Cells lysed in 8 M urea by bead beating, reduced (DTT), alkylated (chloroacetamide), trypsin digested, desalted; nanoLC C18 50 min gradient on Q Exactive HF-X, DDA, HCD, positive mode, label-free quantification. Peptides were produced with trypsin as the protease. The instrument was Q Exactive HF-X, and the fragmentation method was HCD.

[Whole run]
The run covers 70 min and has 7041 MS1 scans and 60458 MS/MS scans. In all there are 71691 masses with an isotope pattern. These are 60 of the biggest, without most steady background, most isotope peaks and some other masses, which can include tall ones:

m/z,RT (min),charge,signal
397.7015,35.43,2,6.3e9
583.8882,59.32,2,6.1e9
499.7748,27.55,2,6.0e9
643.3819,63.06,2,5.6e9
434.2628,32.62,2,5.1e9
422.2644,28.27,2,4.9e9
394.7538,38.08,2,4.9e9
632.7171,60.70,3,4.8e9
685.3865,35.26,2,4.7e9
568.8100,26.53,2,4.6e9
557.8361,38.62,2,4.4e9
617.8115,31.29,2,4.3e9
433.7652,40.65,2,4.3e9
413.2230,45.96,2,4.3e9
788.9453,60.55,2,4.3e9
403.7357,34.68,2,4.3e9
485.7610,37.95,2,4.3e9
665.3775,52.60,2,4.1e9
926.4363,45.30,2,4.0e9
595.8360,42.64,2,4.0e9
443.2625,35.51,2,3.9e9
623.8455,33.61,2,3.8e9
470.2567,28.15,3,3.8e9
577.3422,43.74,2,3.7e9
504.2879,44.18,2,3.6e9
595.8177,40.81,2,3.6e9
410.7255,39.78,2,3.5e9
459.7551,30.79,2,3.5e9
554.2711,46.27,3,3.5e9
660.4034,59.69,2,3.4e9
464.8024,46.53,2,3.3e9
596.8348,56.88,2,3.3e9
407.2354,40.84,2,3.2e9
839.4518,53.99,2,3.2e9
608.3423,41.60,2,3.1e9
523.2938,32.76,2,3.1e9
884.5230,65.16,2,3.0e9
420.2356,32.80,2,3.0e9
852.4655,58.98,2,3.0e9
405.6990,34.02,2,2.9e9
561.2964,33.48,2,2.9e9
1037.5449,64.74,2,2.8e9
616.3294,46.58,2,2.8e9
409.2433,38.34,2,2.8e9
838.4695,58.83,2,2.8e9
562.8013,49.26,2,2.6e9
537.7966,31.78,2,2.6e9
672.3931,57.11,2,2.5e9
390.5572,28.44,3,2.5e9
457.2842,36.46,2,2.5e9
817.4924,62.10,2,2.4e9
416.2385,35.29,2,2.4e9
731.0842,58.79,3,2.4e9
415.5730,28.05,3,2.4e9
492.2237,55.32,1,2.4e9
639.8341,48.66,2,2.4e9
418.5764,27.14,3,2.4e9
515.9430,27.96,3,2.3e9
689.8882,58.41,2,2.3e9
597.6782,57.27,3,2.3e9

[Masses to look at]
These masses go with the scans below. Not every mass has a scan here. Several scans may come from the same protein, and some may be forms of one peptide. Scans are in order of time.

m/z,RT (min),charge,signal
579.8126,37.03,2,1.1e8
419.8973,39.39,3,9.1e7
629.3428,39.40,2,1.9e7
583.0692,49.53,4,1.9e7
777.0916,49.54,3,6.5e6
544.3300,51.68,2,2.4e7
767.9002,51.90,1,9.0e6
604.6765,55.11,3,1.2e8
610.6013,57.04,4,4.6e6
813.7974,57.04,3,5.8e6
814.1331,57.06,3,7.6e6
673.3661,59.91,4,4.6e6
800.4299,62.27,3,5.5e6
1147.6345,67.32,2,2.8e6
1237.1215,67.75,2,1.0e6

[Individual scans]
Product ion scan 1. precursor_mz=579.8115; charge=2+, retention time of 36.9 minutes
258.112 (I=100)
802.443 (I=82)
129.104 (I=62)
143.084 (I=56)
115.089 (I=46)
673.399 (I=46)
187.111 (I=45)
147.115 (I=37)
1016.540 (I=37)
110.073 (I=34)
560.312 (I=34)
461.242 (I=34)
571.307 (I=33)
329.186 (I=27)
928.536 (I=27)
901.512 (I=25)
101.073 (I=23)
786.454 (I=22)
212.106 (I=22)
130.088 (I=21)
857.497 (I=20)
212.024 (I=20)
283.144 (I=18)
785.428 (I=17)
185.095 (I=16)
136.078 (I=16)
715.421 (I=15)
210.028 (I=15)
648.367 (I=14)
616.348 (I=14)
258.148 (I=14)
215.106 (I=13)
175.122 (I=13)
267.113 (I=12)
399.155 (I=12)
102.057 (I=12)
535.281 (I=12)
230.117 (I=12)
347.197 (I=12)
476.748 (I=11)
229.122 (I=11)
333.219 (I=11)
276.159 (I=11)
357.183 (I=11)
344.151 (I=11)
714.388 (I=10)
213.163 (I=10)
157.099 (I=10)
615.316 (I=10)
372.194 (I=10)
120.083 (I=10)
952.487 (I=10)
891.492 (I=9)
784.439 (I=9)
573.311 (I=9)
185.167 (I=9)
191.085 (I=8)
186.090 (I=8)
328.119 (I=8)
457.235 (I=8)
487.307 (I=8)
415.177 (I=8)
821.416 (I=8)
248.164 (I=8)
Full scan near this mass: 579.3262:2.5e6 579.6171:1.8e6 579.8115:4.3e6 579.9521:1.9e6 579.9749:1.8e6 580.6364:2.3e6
Identified fragments:
ion	m/z
y1	147.115
y2	276.159
y3	347.197
y4	461.242
y5	560.312
y6	673.399
y7	802.443
y8	901.512
y9	1016.540
b2	143.084
b3	258.112
b4	357.183
y1-H2O	129.104
y1-NH3	130.088
y2-H2O	258.148
y3-H2O	329.186
y7-H2O	784.439
a2	115.089
a3	230.117
internal-LV-CO	185.167
internal-NA	186.090
internal-DV-CO	187.111
internal-LV	213.163
internal-DV	215.106
internal-VE	229.122
internal-DVE	344.151
internal-DVEL	457.235
imm E	102.057
Peptide: AADVELVNAEK
ID confidence: 99%
Source protein: BMC domain-containing protein (BTBSAS_20040, A0A1D2K2J0)

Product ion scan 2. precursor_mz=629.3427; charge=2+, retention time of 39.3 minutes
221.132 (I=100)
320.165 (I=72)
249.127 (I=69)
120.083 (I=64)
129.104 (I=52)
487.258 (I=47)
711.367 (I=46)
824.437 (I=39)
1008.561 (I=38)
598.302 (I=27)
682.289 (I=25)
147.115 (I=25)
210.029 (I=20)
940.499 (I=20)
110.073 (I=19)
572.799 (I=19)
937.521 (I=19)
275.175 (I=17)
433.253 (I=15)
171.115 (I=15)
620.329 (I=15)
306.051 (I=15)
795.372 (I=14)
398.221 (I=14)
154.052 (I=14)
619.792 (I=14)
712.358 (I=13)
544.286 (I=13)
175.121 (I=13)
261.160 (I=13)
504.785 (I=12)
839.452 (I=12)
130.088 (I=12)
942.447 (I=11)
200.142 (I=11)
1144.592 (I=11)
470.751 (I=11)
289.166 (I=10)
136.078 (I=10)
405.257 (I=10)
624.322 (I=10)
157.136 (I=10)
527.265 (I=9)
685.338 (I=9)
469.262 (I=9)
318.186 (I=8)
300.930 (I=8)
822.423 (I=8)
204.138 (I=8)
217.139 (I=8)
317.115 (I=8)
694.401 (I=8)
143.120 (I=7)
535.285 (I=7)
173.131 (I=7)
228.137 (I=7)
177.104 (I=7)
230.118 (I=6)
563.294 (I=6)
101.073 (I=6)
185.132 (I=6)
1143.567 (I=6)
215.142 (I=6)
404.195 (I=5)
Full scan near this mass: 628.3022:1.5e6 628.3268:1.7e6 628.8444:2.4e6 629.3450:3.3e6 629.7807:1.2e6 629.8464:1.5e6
Identified fragments:
ion	m/z
y1	147.115
y2	261.160
y3	398.221
y4	527.265
y5	598.302
y7	839.452
y8	940.499
y8 2+	470.751
y9 2+	544.286
y10	1144.592
y10 2+	572.799
b2	171.115
b3	318.186
y1-H2O	129.104
y1-NH3	130.088
y7-NH3	822.423
y9-H2O 2+	535.285
a2	143.120
imm Q	101.073
imm H	110.073
imm F	120.083
Peptide: IGFTQLAEHNK
ID confidence: 99%
Source protein: Glyoxalase/bleomycin resistance/extradiol dioxygenase family protein (CNY62_04665, A0A1D2LUW3)

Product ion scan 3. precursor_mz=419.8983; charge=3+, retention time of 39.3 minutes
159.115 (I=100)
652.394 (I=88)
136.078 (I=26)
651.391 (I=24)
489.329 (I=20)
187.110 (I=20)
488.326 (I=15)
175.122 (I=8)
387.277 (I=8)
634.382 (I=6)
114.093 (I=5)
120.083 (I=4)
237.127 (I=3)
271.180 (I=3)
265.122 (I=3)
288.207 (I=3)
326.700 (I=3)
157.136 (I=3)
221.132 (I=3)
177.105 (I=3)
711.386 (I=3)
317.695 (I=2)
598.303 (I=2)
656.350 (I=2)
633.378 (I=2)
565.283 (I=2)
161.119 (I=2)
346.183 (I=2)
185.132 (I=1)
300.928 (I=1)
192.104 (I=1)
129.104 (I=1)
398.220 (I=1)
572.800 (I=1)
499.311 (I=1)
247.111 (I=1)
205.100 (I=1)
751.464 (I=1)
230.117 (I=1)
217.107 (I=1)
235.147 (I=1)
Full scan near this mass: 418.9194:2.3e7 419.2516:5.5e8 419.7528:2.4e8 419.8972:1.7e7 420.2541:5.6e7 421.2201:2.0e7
The same neutral mass as scan 2, in a different charge state and at about the same time. Shared peaks include scan 2's y3, y5 and y10 2+.
Identified fragments:
ion	m/z
y3	398.220
y5	598.303
y6	711.386
y10 2+	572.800
y1-H2O	129.104
imm F	120.083
Peptide: IGFTQLAEHNK
ID confidence: 90%
Source protein: Glyoxalase/bleomycin resistance/extradiol dioxygenase family protein (CNY62_04665, A0A1D2LUW3)

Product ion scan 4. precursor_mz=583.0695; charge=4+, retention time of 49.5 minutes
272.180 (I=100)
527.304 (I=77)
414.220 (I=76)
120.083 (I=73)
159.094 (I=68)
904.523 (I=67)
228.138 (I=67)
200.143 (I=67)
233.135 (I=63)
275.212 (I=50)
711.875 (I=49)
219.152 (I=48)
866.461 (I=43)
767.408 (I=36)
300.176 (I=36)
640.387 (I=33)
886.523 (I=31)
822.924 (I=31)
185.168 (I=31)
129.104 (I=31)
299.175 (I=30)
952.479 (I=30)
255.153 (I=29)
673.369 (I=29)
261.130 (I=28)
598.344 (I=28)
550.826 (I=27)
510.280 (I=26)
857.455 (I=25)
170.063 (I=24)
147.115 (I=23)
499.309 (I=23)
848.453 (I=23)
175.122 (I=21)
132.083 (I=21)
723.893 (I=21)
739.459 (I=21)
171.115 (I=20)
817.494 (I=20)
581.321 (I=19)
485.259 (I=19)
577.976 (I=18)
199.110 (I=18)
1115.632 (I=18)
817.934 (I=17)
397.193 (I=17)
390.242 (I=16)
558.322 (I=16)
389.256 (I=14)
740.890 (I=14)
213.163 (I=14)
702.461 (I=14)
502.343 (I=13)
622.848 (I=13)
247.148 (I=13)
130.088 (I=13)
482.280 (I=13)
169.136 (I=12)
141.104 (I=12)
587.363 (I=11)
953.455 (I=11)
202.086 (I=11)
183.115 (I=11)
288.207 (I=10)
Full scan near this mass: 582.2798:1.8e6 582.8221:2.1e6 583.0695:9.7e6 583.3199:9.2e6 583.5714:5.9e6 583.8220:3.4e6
Identified fragments:
ion	m/z
y1	147.115
y2	275.212
y3	390.242
y5	640.387
y6	739.459
y7	886.523
y9	1115.632
y9 2+	558.322
y10 2+	622.848
y11 2+	673.369
y12 2+	723.893
y13 2+	767.408
y14 2+	817.934
y15 2+	866.461
y15 3+	577.976
b2	300.176
b3	414.220
b4	527.304
b5	598.344
y1-H2O	129.104
y1-NH3	130.088
y15-H2O 2+	857.455
b3-NH3	397.193
b4-NH3	510.280
b5-NH3	581.321
a2	272.180
a4	499.309
internal-PT-CO	171.115
internal-VL-CO	185.168
internal-PT	199.110
internal-IN-CO	200.143
internal-VL	213.163
internal-FV-CO	219.152
internal-IN	228.138
internal-FV	247.148
internal-NIA	299.175
imm F	120.083
imm W	159.094
Peptide: WINIAPTSTTETQFVLHDKK
ID confidence: 99%
Source protein: Glyoxalase/bleomycin resistance/extradiol dioxygenase family protein (CNY62_04665, A0A1D2LUW3)

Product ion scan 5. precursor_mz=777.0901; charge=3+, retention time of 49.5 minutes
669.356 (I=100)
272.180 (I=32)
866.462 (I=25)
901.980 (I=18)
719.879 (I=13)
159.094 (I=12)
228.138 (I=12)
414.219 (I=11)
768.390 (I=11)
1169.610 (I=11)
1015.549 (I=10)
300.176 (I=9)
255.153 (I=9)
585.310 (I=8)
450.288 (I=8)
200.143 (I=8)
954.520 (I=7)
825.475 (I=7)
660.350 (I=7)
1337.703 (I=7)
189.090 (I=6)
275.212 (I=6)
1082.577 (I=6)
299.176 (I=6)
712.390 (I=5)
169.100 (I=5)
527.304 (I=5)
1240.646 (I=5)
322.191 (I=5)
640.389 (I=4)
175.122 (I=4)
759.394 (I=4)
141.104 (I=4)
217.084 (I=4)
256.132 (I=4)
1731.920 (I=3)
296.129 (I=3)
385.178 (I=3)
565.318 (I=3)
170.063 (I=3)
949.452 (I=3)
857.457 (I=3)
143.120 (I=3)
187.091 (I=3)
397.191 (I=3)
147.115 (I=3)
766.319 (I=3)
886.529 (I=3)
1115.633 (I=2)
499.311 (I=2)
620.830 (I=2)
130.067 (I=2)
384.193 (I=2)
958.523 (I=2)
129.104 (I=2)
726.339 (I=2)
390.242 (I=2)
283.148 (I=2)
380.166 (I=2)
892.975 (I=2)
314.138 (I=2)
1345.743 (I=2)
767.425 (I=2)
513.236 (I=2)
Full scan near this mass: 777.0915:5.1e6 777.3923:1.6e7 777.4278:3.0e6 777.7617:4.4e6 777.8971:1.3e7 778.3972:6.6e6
Same neutral mass as scan 4, in a different charge state and at about the same time. The peaks in common include scan 4's b4, y1, y2, y3, y5, y7, y9 and y15 2+.
Identified fragments:
ion	m/z
y1	147.115
y2	275.212
y3	390.242
y5	640.389
y7	886.529
y9	1115.633
y11	1345.743
y15	1731.920
y15 2+	866.462
y16 2+	901.980
y17 2+	958.523
y18 2+	1015.549
b2	300.176
b3	414.219
b4	527.304
y1-H2O	129.104
y4-H2O 2+	255.153
y15-H2O 2+	857.457
y16-H2O 2+	892.975
b3-NH3	397.191
a2	272.180
a4	499.311
internal-NIA	299.176
imm W	159.094
Peptide: WINIAPTSTTETQFVLHDKK
ID confidence: 99%
Source protein: Glyoxalase/bleomycin resistance/extradiol dioxygenase family protein (CNY62_04665, A0A1D2LUW3)
Likely interfering peptide: DTPASQELFDKFR, charge 2, m/z 777.39; its peaks: y1 175.122, b2 217.084, b3 314.138, y2 322.191, b4 385.178, y3 450.288, y4 565.318, y5 712.390, y6 825.475, y7 954.520, y8 1082.577, y9 1169.610, y10 1240.646, y11 1337.703

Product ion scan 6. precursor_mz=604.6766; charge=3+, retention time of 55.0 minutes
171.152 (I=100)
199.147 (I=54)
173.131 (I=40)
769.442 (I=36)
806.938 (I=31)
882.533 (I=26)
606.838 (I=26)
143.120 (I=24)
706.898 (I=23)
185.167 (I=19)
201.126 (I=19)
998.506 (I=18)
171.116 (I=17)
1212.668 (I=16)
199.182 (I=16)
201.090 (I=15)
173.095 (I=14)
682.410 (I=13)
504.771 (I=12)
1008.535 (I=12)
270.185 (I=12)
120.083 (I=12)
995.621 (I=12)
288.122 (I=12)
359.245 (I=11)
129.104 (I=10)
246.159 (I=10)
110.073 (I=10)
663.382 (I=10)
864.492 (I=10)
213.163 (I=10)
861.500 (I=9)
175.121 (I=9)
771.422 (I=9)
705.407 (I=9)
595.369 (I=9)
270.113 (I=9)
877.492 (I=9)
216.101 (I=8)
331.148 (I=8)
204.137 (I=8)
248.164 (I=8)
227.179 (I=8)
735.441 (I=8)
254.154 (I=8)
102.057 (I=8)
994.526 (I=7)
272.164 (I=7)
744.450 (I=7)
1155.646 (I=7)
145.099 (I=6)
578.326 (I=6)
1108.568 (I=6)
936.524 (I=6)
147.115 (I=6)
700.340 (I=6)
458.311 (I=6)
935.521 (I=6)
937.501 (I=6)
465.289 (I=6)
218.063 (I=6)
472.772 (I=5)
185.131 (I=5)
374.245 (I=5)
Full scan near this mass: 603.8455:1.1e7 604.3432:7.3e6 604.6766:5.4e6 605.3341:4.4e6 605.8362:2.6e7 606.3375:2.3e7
Identified fragments:
ion	m/z
y1	175.121
y2	246.159
y3	359.245
y4	458.311
y6	682.410
y7	769.442
y8	882.533
y9	995.621
y10	1155.646
y10 2+	578.326
y11	1212.668
y11 2+	606.838
y12 2+	663.382
y13 2+	706.898
y14 2+	771.422
y15 2+	806.938
b2	199.147
b3	270.185
a2	171.152
internal-VA-CO	143.120
internal-VA	171.116
internal-AE-CO	173.095
internal-SL-CO	173.131
internal-IA	185.131
internal-VI-CO	185.167
internal-LL-CO	199.182
internal-AE	201.090
internal-SL	201.126
internal-VI	213.163
internal-GC[Carbamidomethyl]	218.063
internal-LL	227.179
internal-AES-H2O	270.113
internal-AES	288.122
internal-LGC[Carbamidomethyl]	331.148
imm E	102.057
imm H	110.073
Peptide: VVAESLGC[Carbamidomethyl]LLSSHVIAR selected as M+1
ID confidence: 99%
Source protein: BMC domain-containing protein (BTBSAS_20040, A0A1D2K2J0)

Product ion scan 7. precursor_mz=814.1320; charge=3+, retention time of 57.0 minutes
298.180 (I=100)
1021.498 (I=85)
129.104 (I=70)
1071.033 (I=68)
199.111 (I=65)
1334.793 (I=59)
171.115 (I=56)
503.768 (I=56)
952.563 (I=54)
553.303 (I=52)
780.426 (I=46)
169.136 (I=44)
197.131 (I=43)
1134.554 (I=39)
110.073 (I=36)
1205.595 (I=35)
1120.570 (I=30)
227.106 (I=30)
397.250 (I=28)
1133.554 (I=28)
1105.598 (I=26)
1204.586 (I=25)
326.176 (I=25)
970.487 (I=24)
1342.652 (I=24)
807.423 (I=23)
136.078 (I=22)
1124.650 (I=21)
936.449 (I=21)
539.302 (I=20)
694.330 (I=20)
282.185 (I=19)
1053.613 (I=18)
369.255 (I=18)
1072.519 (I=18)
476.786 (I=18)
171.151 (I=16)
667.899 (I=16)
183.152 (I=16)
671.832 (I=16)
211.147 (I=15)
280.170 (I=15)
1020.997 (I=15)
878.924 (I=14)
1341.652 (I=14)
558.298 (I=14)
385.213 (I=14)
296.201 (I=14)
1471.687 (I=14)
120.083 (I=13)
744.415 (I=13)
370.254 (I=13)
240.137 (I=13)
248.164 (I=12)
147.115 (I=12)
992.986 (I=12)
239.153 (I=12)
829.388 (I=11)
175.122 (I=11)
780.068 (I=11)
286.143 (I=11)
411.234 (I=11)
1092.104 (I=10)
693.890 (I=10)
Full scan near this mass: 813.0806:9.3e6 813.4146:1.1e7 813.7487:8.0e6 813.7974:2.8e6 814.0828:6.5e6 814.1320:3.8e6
Identified fragments:
ion	m/z
y1	147.115
y2	248.164
y3	411.234
y4	558.298
y8	952.563
y8 2+	476.786
y9	1053.613
y10	1124.650
y12	1334.793
y12 2+	667.899
b3	370.254
b7	780.426
b9 2+	503.768
b10	1105.598
b10 2+	553.303
b13 2+	693.890
b14 2+	744.415
y1-H2O	129.104
b2-H2O	239.153
b2-NH3	240.137
internal-PLA	282.185
internal-PEV	326.176
imm H	110.073
imm F	120.083
imm Y	136.078
Peptide: KQIAAMHPEVPLATPALLFYTK selected as M+1
ID confidence: 90%
Source protein: Glyoxalase/bleomycin resistance/extradiol dioxygenase family protein (CNY62_04665, A0A1D2LUW3)

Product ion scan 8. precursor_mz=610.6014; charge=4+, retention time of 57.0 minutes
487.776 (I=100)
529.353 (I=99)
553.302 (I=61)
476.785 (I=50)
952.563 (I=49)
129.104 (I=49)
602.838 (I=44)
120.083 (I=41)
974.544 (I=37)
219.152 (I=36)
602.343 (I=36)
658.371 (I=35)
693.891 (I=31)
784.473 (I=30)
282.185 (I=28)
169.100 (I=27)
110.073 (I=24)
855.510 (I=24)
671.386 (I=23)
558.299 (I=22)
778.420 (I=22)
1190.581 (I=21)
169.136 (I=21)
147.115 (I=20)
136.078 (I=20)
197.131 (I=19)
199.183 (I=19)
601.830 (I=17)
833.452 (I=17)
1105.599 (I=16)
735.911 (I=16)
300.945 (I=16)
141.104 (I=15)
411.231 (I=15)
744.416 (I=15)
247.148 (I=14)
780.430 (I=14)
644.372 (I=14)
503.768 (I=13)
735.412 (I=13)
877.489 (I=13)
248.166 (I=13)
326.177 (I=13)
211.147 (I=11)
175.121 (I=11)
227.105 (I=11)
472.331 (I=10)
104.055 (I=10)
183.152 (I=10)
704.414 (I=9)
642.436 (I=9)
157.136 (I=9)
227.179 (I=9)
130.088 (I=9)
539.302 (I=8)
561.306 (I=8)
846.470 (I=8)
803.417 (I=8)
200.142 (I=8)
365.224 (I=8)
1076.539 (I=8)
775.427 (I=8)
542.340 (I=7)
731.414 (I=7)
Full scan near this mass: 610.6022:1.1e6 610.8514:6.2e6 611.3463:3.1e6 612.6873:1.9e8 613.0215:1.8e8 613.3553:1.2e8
Identified fragments:
ion	m/z
y1	147.115
y2	248.166
y3	411.231
y4	558.299
y5	671.386
y6	784.473
y7	855.510
y8	952.563
y8 2+	476.785
b7	780.430
b8	877.489
b9 2+	503.768
b10	1105.599
b10 2+	553.302
b11 2+	601.830
b12 2+	658.371
b13 2+	693.891
b14 2+	744.416
b20 3+	731.414
y1-H2O	129.104
y1-NH3	130.088
b14-H2O 2+	735.412
internal-PA-CO	141.104
internal-PA	169.100
internal-VP-CO	169.136
internal-PL-CO	183.152
internal-VP	197.131
internal-LL-CO	199.183
internal-PL	211.147
internal-PE	227.105
internal-LL	227.179
internal-PLA	282.185
internal-PEV	326.177
internal-PALLF	542.340
imm M	104.055
imm H	110.073
imm F	120.083
imm Y	136.078
b14-H2O 2+ 13C	735.911
Peptide: KQIAAMHPEVPLATPALLFYTK
ID confidence: 99%
Source protein: Glyoxalase/bleomycin resistance/extradiol dioxygenase family protein (CNY62_04665, A0A1D2LUW3)
Likely interfering peptide: KLLDYAEAGDNIGALLR, charge 3, m/z 611.34; its peaks: y1 175.121, y4 472.331, y5 529.353, y6 642.436, b7 833.452, b10 1076.539, b11 1190.581

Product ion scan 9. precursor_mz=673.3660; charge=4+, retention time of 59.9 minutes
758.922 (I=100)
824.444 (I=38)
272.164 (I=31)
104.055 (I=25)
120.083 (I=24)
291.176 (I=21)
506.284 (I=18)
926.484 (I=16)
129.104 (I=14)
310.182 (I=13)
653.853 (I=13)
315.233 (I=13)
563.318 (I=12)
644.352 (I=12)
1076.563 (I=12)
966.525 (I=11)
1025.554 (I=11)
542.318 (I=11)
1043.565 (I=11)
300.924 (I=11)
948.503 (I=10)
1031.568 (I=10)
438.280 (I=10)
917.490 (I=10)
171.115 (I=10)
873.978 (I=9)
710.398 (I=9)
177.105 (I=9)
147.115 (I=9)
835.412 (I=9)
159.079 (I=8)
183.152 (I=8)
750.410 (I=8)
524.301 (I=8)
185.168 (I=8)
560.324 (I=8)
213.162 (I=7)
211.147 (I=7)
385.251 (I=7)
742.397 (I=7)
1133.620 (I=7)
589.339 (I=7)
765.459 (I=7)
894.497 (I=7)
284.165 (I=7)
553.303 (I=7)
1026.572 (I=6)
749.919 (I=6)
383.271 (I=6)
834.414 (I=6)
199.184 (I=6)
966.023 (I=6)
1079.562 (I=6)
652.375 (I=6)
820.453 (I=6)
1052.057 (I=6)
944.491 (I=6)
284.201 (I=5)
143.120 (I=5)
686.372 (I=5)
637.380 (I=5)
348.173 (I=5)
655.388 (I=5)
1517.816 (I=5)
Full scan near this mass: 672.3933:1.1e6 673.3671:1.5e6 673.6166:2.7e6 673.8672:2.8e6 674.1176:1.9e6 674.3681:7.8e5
Identified fragments:
ion	m/z
y1	147.115
y2	310.182
y3	438.280
y4	553.303
y5	652.375
y6	765.459
y7	894.497
y8	1031.568
y10 2+	653.853
y11 2+	710.398
y12 2+	758.922
y12 3+	506.284
y13 2+	824.444
y14 2+	873.978
y15 2+	917.490
y16 2+	966.023
y16 3+	644.352
b2	159.079
b3	272.164
b4	385.251
b6	589.339
b11	944.491
b12	1043.565
y1-H2O	129.104
y12-H2O 2+	749.919
y12-NH3 2+	750.410
b9-H2O	742.397
b11-H2O	926.484
b12-H2O	1025.554
internal-GI-CO	143.120
internal-GI	171.115
internal-PL-CO	183.152
internal-IV-CO	185.168
internal-PL	211.147
internal-IV	213.162
internal-PSV	284.165
internal-GIL	284.201
imm M	104.055
imm F	120.083
y16 2+ 13C	966.525
Peptide: TGILGFGGGPSVMPLFQHEIVDKYK
ID confidence: 99%
Source protein: Chromate transporter (chrB, A0A1D2LU85)

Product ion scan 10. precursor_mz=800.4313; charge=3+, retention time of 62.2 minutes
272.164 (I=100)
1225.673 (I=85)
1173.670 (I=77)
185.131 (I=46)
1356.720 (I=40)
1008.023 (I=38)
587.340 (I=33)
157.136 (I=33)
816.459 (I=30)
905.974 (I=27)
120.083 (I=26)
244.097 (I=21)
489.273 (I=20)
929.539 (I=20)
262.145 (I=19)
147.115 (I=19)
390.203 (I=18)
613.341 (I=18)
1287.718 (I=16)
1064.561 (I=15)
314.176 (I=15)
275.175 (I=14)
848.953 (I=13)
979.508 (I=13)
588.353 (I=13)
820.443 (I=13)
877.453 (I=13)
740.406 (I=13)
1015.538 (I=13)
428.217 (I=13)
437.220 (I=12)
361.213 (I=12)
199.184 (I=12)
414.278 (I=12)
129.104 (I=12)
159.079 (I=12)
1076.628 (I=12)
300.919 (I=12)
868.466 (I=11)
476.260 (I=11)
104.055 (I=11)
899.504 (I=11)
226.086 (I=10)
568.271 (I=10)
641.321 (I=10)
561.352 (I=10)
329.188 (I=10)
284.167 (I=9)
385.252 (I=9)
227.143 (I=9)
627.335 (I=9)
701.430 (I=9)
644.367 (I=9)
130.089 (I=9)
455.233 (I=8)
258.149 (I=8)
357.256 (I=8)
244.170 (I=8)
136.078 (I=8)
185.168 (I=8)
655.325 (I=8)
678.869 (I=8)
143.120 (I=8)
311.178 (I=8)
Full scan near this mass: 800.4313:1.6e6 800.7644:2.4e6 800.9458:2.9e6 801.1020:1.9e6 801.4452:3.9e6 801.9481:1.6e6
Against scan 9, the neutral mass is about 291.16 Da lighter. Recurring here: that scan's b2, b3, b4 and y1. Shifted by that mass, divided by the ion's charge: that scan's y4 to 262.145 (y2 here), y5 to 361.213 (y3 here), y8 to 740.406 (y6 here), y12 2+ to 613.341 (y10 2+ here), y13 2+ to 678.869 (y11 2+ here).
Identified fragments:
ion	m/z
y1	147.115
y2	262.145
y3	361.213
y6	740.406
y7	868.466
y8	1015.538
y10	1225.673
y10 2+	613.341
y11	1356.720
y11 2+	678.869
y14 2+	820.443
y15 2+	848.953
y17 2+	905.974
y18 2+	979.508
y19 2+	1008.023
y20 2+	1064.561
b2	159.079
b3	272.164
b4	385.252
y1-H2O	129.104
y1-NH3	130.089
a3	244.170
a4	357.256
internal-PSV	284.167
imm M	104.055
imm F	120.083
Peptide: TGILGFGGGPSVMPLFQHEIVDK
ID confidence: 99%
Source protein: Chromate transporter (chrB, A0A1D2LU85)
Likely interfering peptide: ALENPFLDIVVDQK, charge 2, m/z 800.95; its peaks: b2 185.131, y2 275.175, b3 314.176, y3 390.203, b4 428.217, y4 489.273, y6 701.430, y7 816.459, y8 929.539, y10 1173.670, y11 1287.718

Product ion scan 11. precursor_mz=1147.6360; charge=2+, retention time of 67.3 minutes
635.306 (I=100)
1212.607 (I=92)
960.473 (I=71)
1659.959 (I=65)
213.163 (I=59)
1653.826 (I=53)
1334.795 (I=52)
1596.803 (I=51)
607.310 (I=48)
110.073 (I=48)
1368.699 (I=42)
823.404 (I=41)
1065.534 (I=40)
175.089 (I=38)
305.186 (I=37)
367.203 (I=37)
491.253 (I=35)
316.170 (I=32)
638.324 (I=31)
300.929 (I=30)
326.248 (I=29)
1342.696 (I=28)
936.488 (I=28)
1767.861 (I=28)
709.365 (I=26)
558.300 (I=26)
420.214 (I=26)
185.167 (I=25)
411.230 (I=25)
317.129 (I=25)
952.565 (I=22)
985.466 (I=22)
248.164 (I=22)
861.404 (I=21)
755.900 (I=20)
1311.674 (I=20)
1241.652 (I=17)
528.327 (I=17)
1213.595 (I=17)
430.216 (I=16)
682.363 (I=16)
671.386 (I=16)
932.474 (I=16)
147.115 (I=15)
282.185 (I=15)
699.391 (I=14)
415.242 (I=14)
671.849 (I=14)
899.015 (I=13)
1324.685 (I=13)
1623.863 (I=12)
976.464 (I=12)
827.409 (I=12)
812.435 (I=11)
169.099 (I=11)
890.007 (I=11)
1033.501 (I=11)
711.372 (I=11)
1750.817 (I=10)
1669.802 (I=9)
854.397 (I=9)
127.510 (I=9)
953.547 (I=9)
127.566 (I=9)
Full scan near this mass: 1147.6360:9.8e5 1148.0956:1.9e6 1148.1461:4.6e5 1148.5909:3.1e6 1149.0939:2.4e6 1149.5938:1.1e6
Relative to scan 8, this peptide measures about 145.12 Da lighter. Shared peaks include that scan's y1, y2, y3, y4, y5 and y8. Shifted by that mass, divided by the ion's charge: that scan's b7 to 635.306 (b6 here), b10 to 960.473 (b9 here), b14 2+ to 671.849 (b13 2+ here).
Identified fragments:
ion	m/z
y1	147.115
y2	248.164
y3	411.230
y4	558.300
y5	671.386
y8	952.565
y12	1334.795
y15	1659.959
y16 2+	899.015
b4	367.203
b6	635.306
b8	861.404
b9	960.473
b12	1241.652
b13	1342.696
b13 2+	671.849
b15 2+	755.900
y16-H2O 2+	890.007
b13-H2O	1324.685
b14-H2O 2+	711.372
a6	607.310
a9	932.474
internal-PLA	282.185
imm H	110.073
Peptide: [Gln->pyro-Glu]-QIAAMHPEVPLATPALLFYTK
ID confidence: 99%
Source protein: Glyoxalase/bleomycin resistance/extradiol dioxygenase family protein (CNY62_04665, A0A1D2LUW3)
Likely interfering peptide: LVIWNGPM[Oxidation]GVFELNAFADGTK, charge 2, m/z 1148.09; its peaks: b2 213.163, y3 305.186, b3 326.248, y4 420.214, y5 491.253, y6 638.324, y7 709.365, y8 823.404, y9 936.488, y10 1065.534, y11 1212.607, y12 1311.674, y13 1368.699, y16 1669.802

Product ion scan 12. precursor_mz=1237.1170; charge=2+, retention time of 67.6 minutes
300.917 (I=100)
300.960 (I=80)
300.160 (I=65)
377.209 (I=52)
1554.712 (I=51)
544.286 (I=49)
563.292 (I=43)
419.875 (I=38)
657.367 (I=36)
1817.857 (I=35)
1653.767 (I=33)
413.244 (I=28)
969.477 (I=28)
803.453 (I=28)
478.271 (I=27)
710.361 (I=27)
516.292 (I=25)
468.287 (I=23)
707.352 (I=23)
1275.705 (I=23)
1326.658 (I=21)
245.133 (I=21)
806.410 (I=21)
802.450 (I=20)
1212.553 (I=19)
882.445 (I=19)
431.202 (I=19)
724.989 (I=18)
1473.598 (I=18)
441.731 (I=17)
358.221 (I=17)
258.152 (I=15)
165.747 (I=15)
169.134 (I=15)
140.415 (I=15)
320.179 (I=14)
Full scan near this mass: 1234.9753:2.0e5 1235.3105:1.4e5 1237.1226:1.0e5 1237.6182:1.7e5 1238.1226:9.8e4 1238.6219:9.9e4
Identified fragments:
ion	m/z
y3	377.209
y4	563.292
y5	710.361
y7	882.445
y8	969.477
y10	1212.553
y13	1554.712
y14	1653.767
b3	300.160
b4	413.244
b5	544.286
b6	657.367
y2-H2O	258.152
a5	516.292
internal-LM	245.133
internal-LML	358.221
internal-GELM	431.202
Peptide: IGELMLYVNDLDQSATFWTEK
ID confidence: 99%
Source protein: Glyoxalase/bleomycin resistance/extradiol dioxygenase family protein (CNY62_04665, A0A1D2LUW3)

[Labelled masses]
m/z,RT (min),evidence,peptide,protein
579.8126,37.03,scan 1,AADVELVNAEK,BMC domain-containing protein (A0A1D2K2J0)
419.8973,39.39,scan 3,IGFTQLAEHNK,Glyoxalase/bleomycin resistance/extradiol dioxygenase family protein (A0A1D2LUW3)
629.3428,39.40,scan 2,IGFTQLAEHNK,Glyoxalase/bleomycin resistance/extradiol dioxygenase family protein (A0A1D2LUW3)
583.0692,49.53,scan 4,WINIAPTSTTETQFVLHDKK,Glyoxalase/bleomycin resistance/extradiol dioxygenase family protein (A0A1D2LUW3)
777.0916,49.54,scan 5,WINIAPTSTTETQFVLHDKK,Glyoxalase/bleomycin resistance/extradiol dioxygenase family protein (A0A1D2LUW3)
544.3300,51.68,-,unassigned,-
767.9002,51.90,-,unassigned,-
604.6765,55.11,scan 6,VVAESLGC[Carbamidomethyl]LLSSHVIAR selected as M+1,BMC domain-containing protein (A0A1D2K2J0)
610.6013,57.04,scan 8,KQIAAMHPEVPLATPALLFYTK,Glyoxalase/bleomycin resistance/extradiol dioxygenase family protein (A0A1D2LUW3)
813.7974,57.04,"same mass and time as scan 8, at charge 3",KQIAAMHPEVPLATPALLFYTK,Glyoxalase/bleomycin resistance/extradiol dioxygenase family protein (A0A1D2LUW3)
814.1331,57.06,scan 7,KQIAAMHPEVPLATPALLFYTK selected as M+1,Glyoxalase/bleomycin resistance/extradiol dioxygenase family protein (A0A1D2LUW3)
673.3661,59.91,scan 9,TGILGFGGGPSVMPLFQHEIVDKYK,chrB
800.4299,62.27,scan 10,TGILGFGGGPSVMPLFQHEIVDK,chrB
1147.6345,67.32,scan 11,[Gln->pyro-Glu]-QIAAMHPEVPLATPALLFYTK,Glyoxalase/bleomycin resistance/extradiol dioxygenase family protein (A0A1D2LUW3)
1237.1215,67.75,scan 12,IGELMLYVNDLDQSATFWTEK,Glyoxalase/bleomycin resistance/extradiol dioxygenase family protein (A0A1D2LUW3)

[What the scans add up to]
- Scans 1 and 6: 2 peptides of BMC domain-containing protein (BTBSAS_20040, A0A1D2K2J0). These scans cover residues 27-37 and 63-79 of its 164 residues.
- Scans 2, 3, 4, 5, 7, 8, 11 and 12: 5 peptides of Glyoxalase/bleomycin resistance/extradiol dioxygenase family protein (CNY62_04665, A0A1D2LUW3). These scans cover residues 5-36 and 41-81 of its 124 residues.
- Scans 9 and 10: 2 peptides of Chromate transporter (chrB, A0A1D2LU85). These scans cover residues 18-42 of its 186 residues.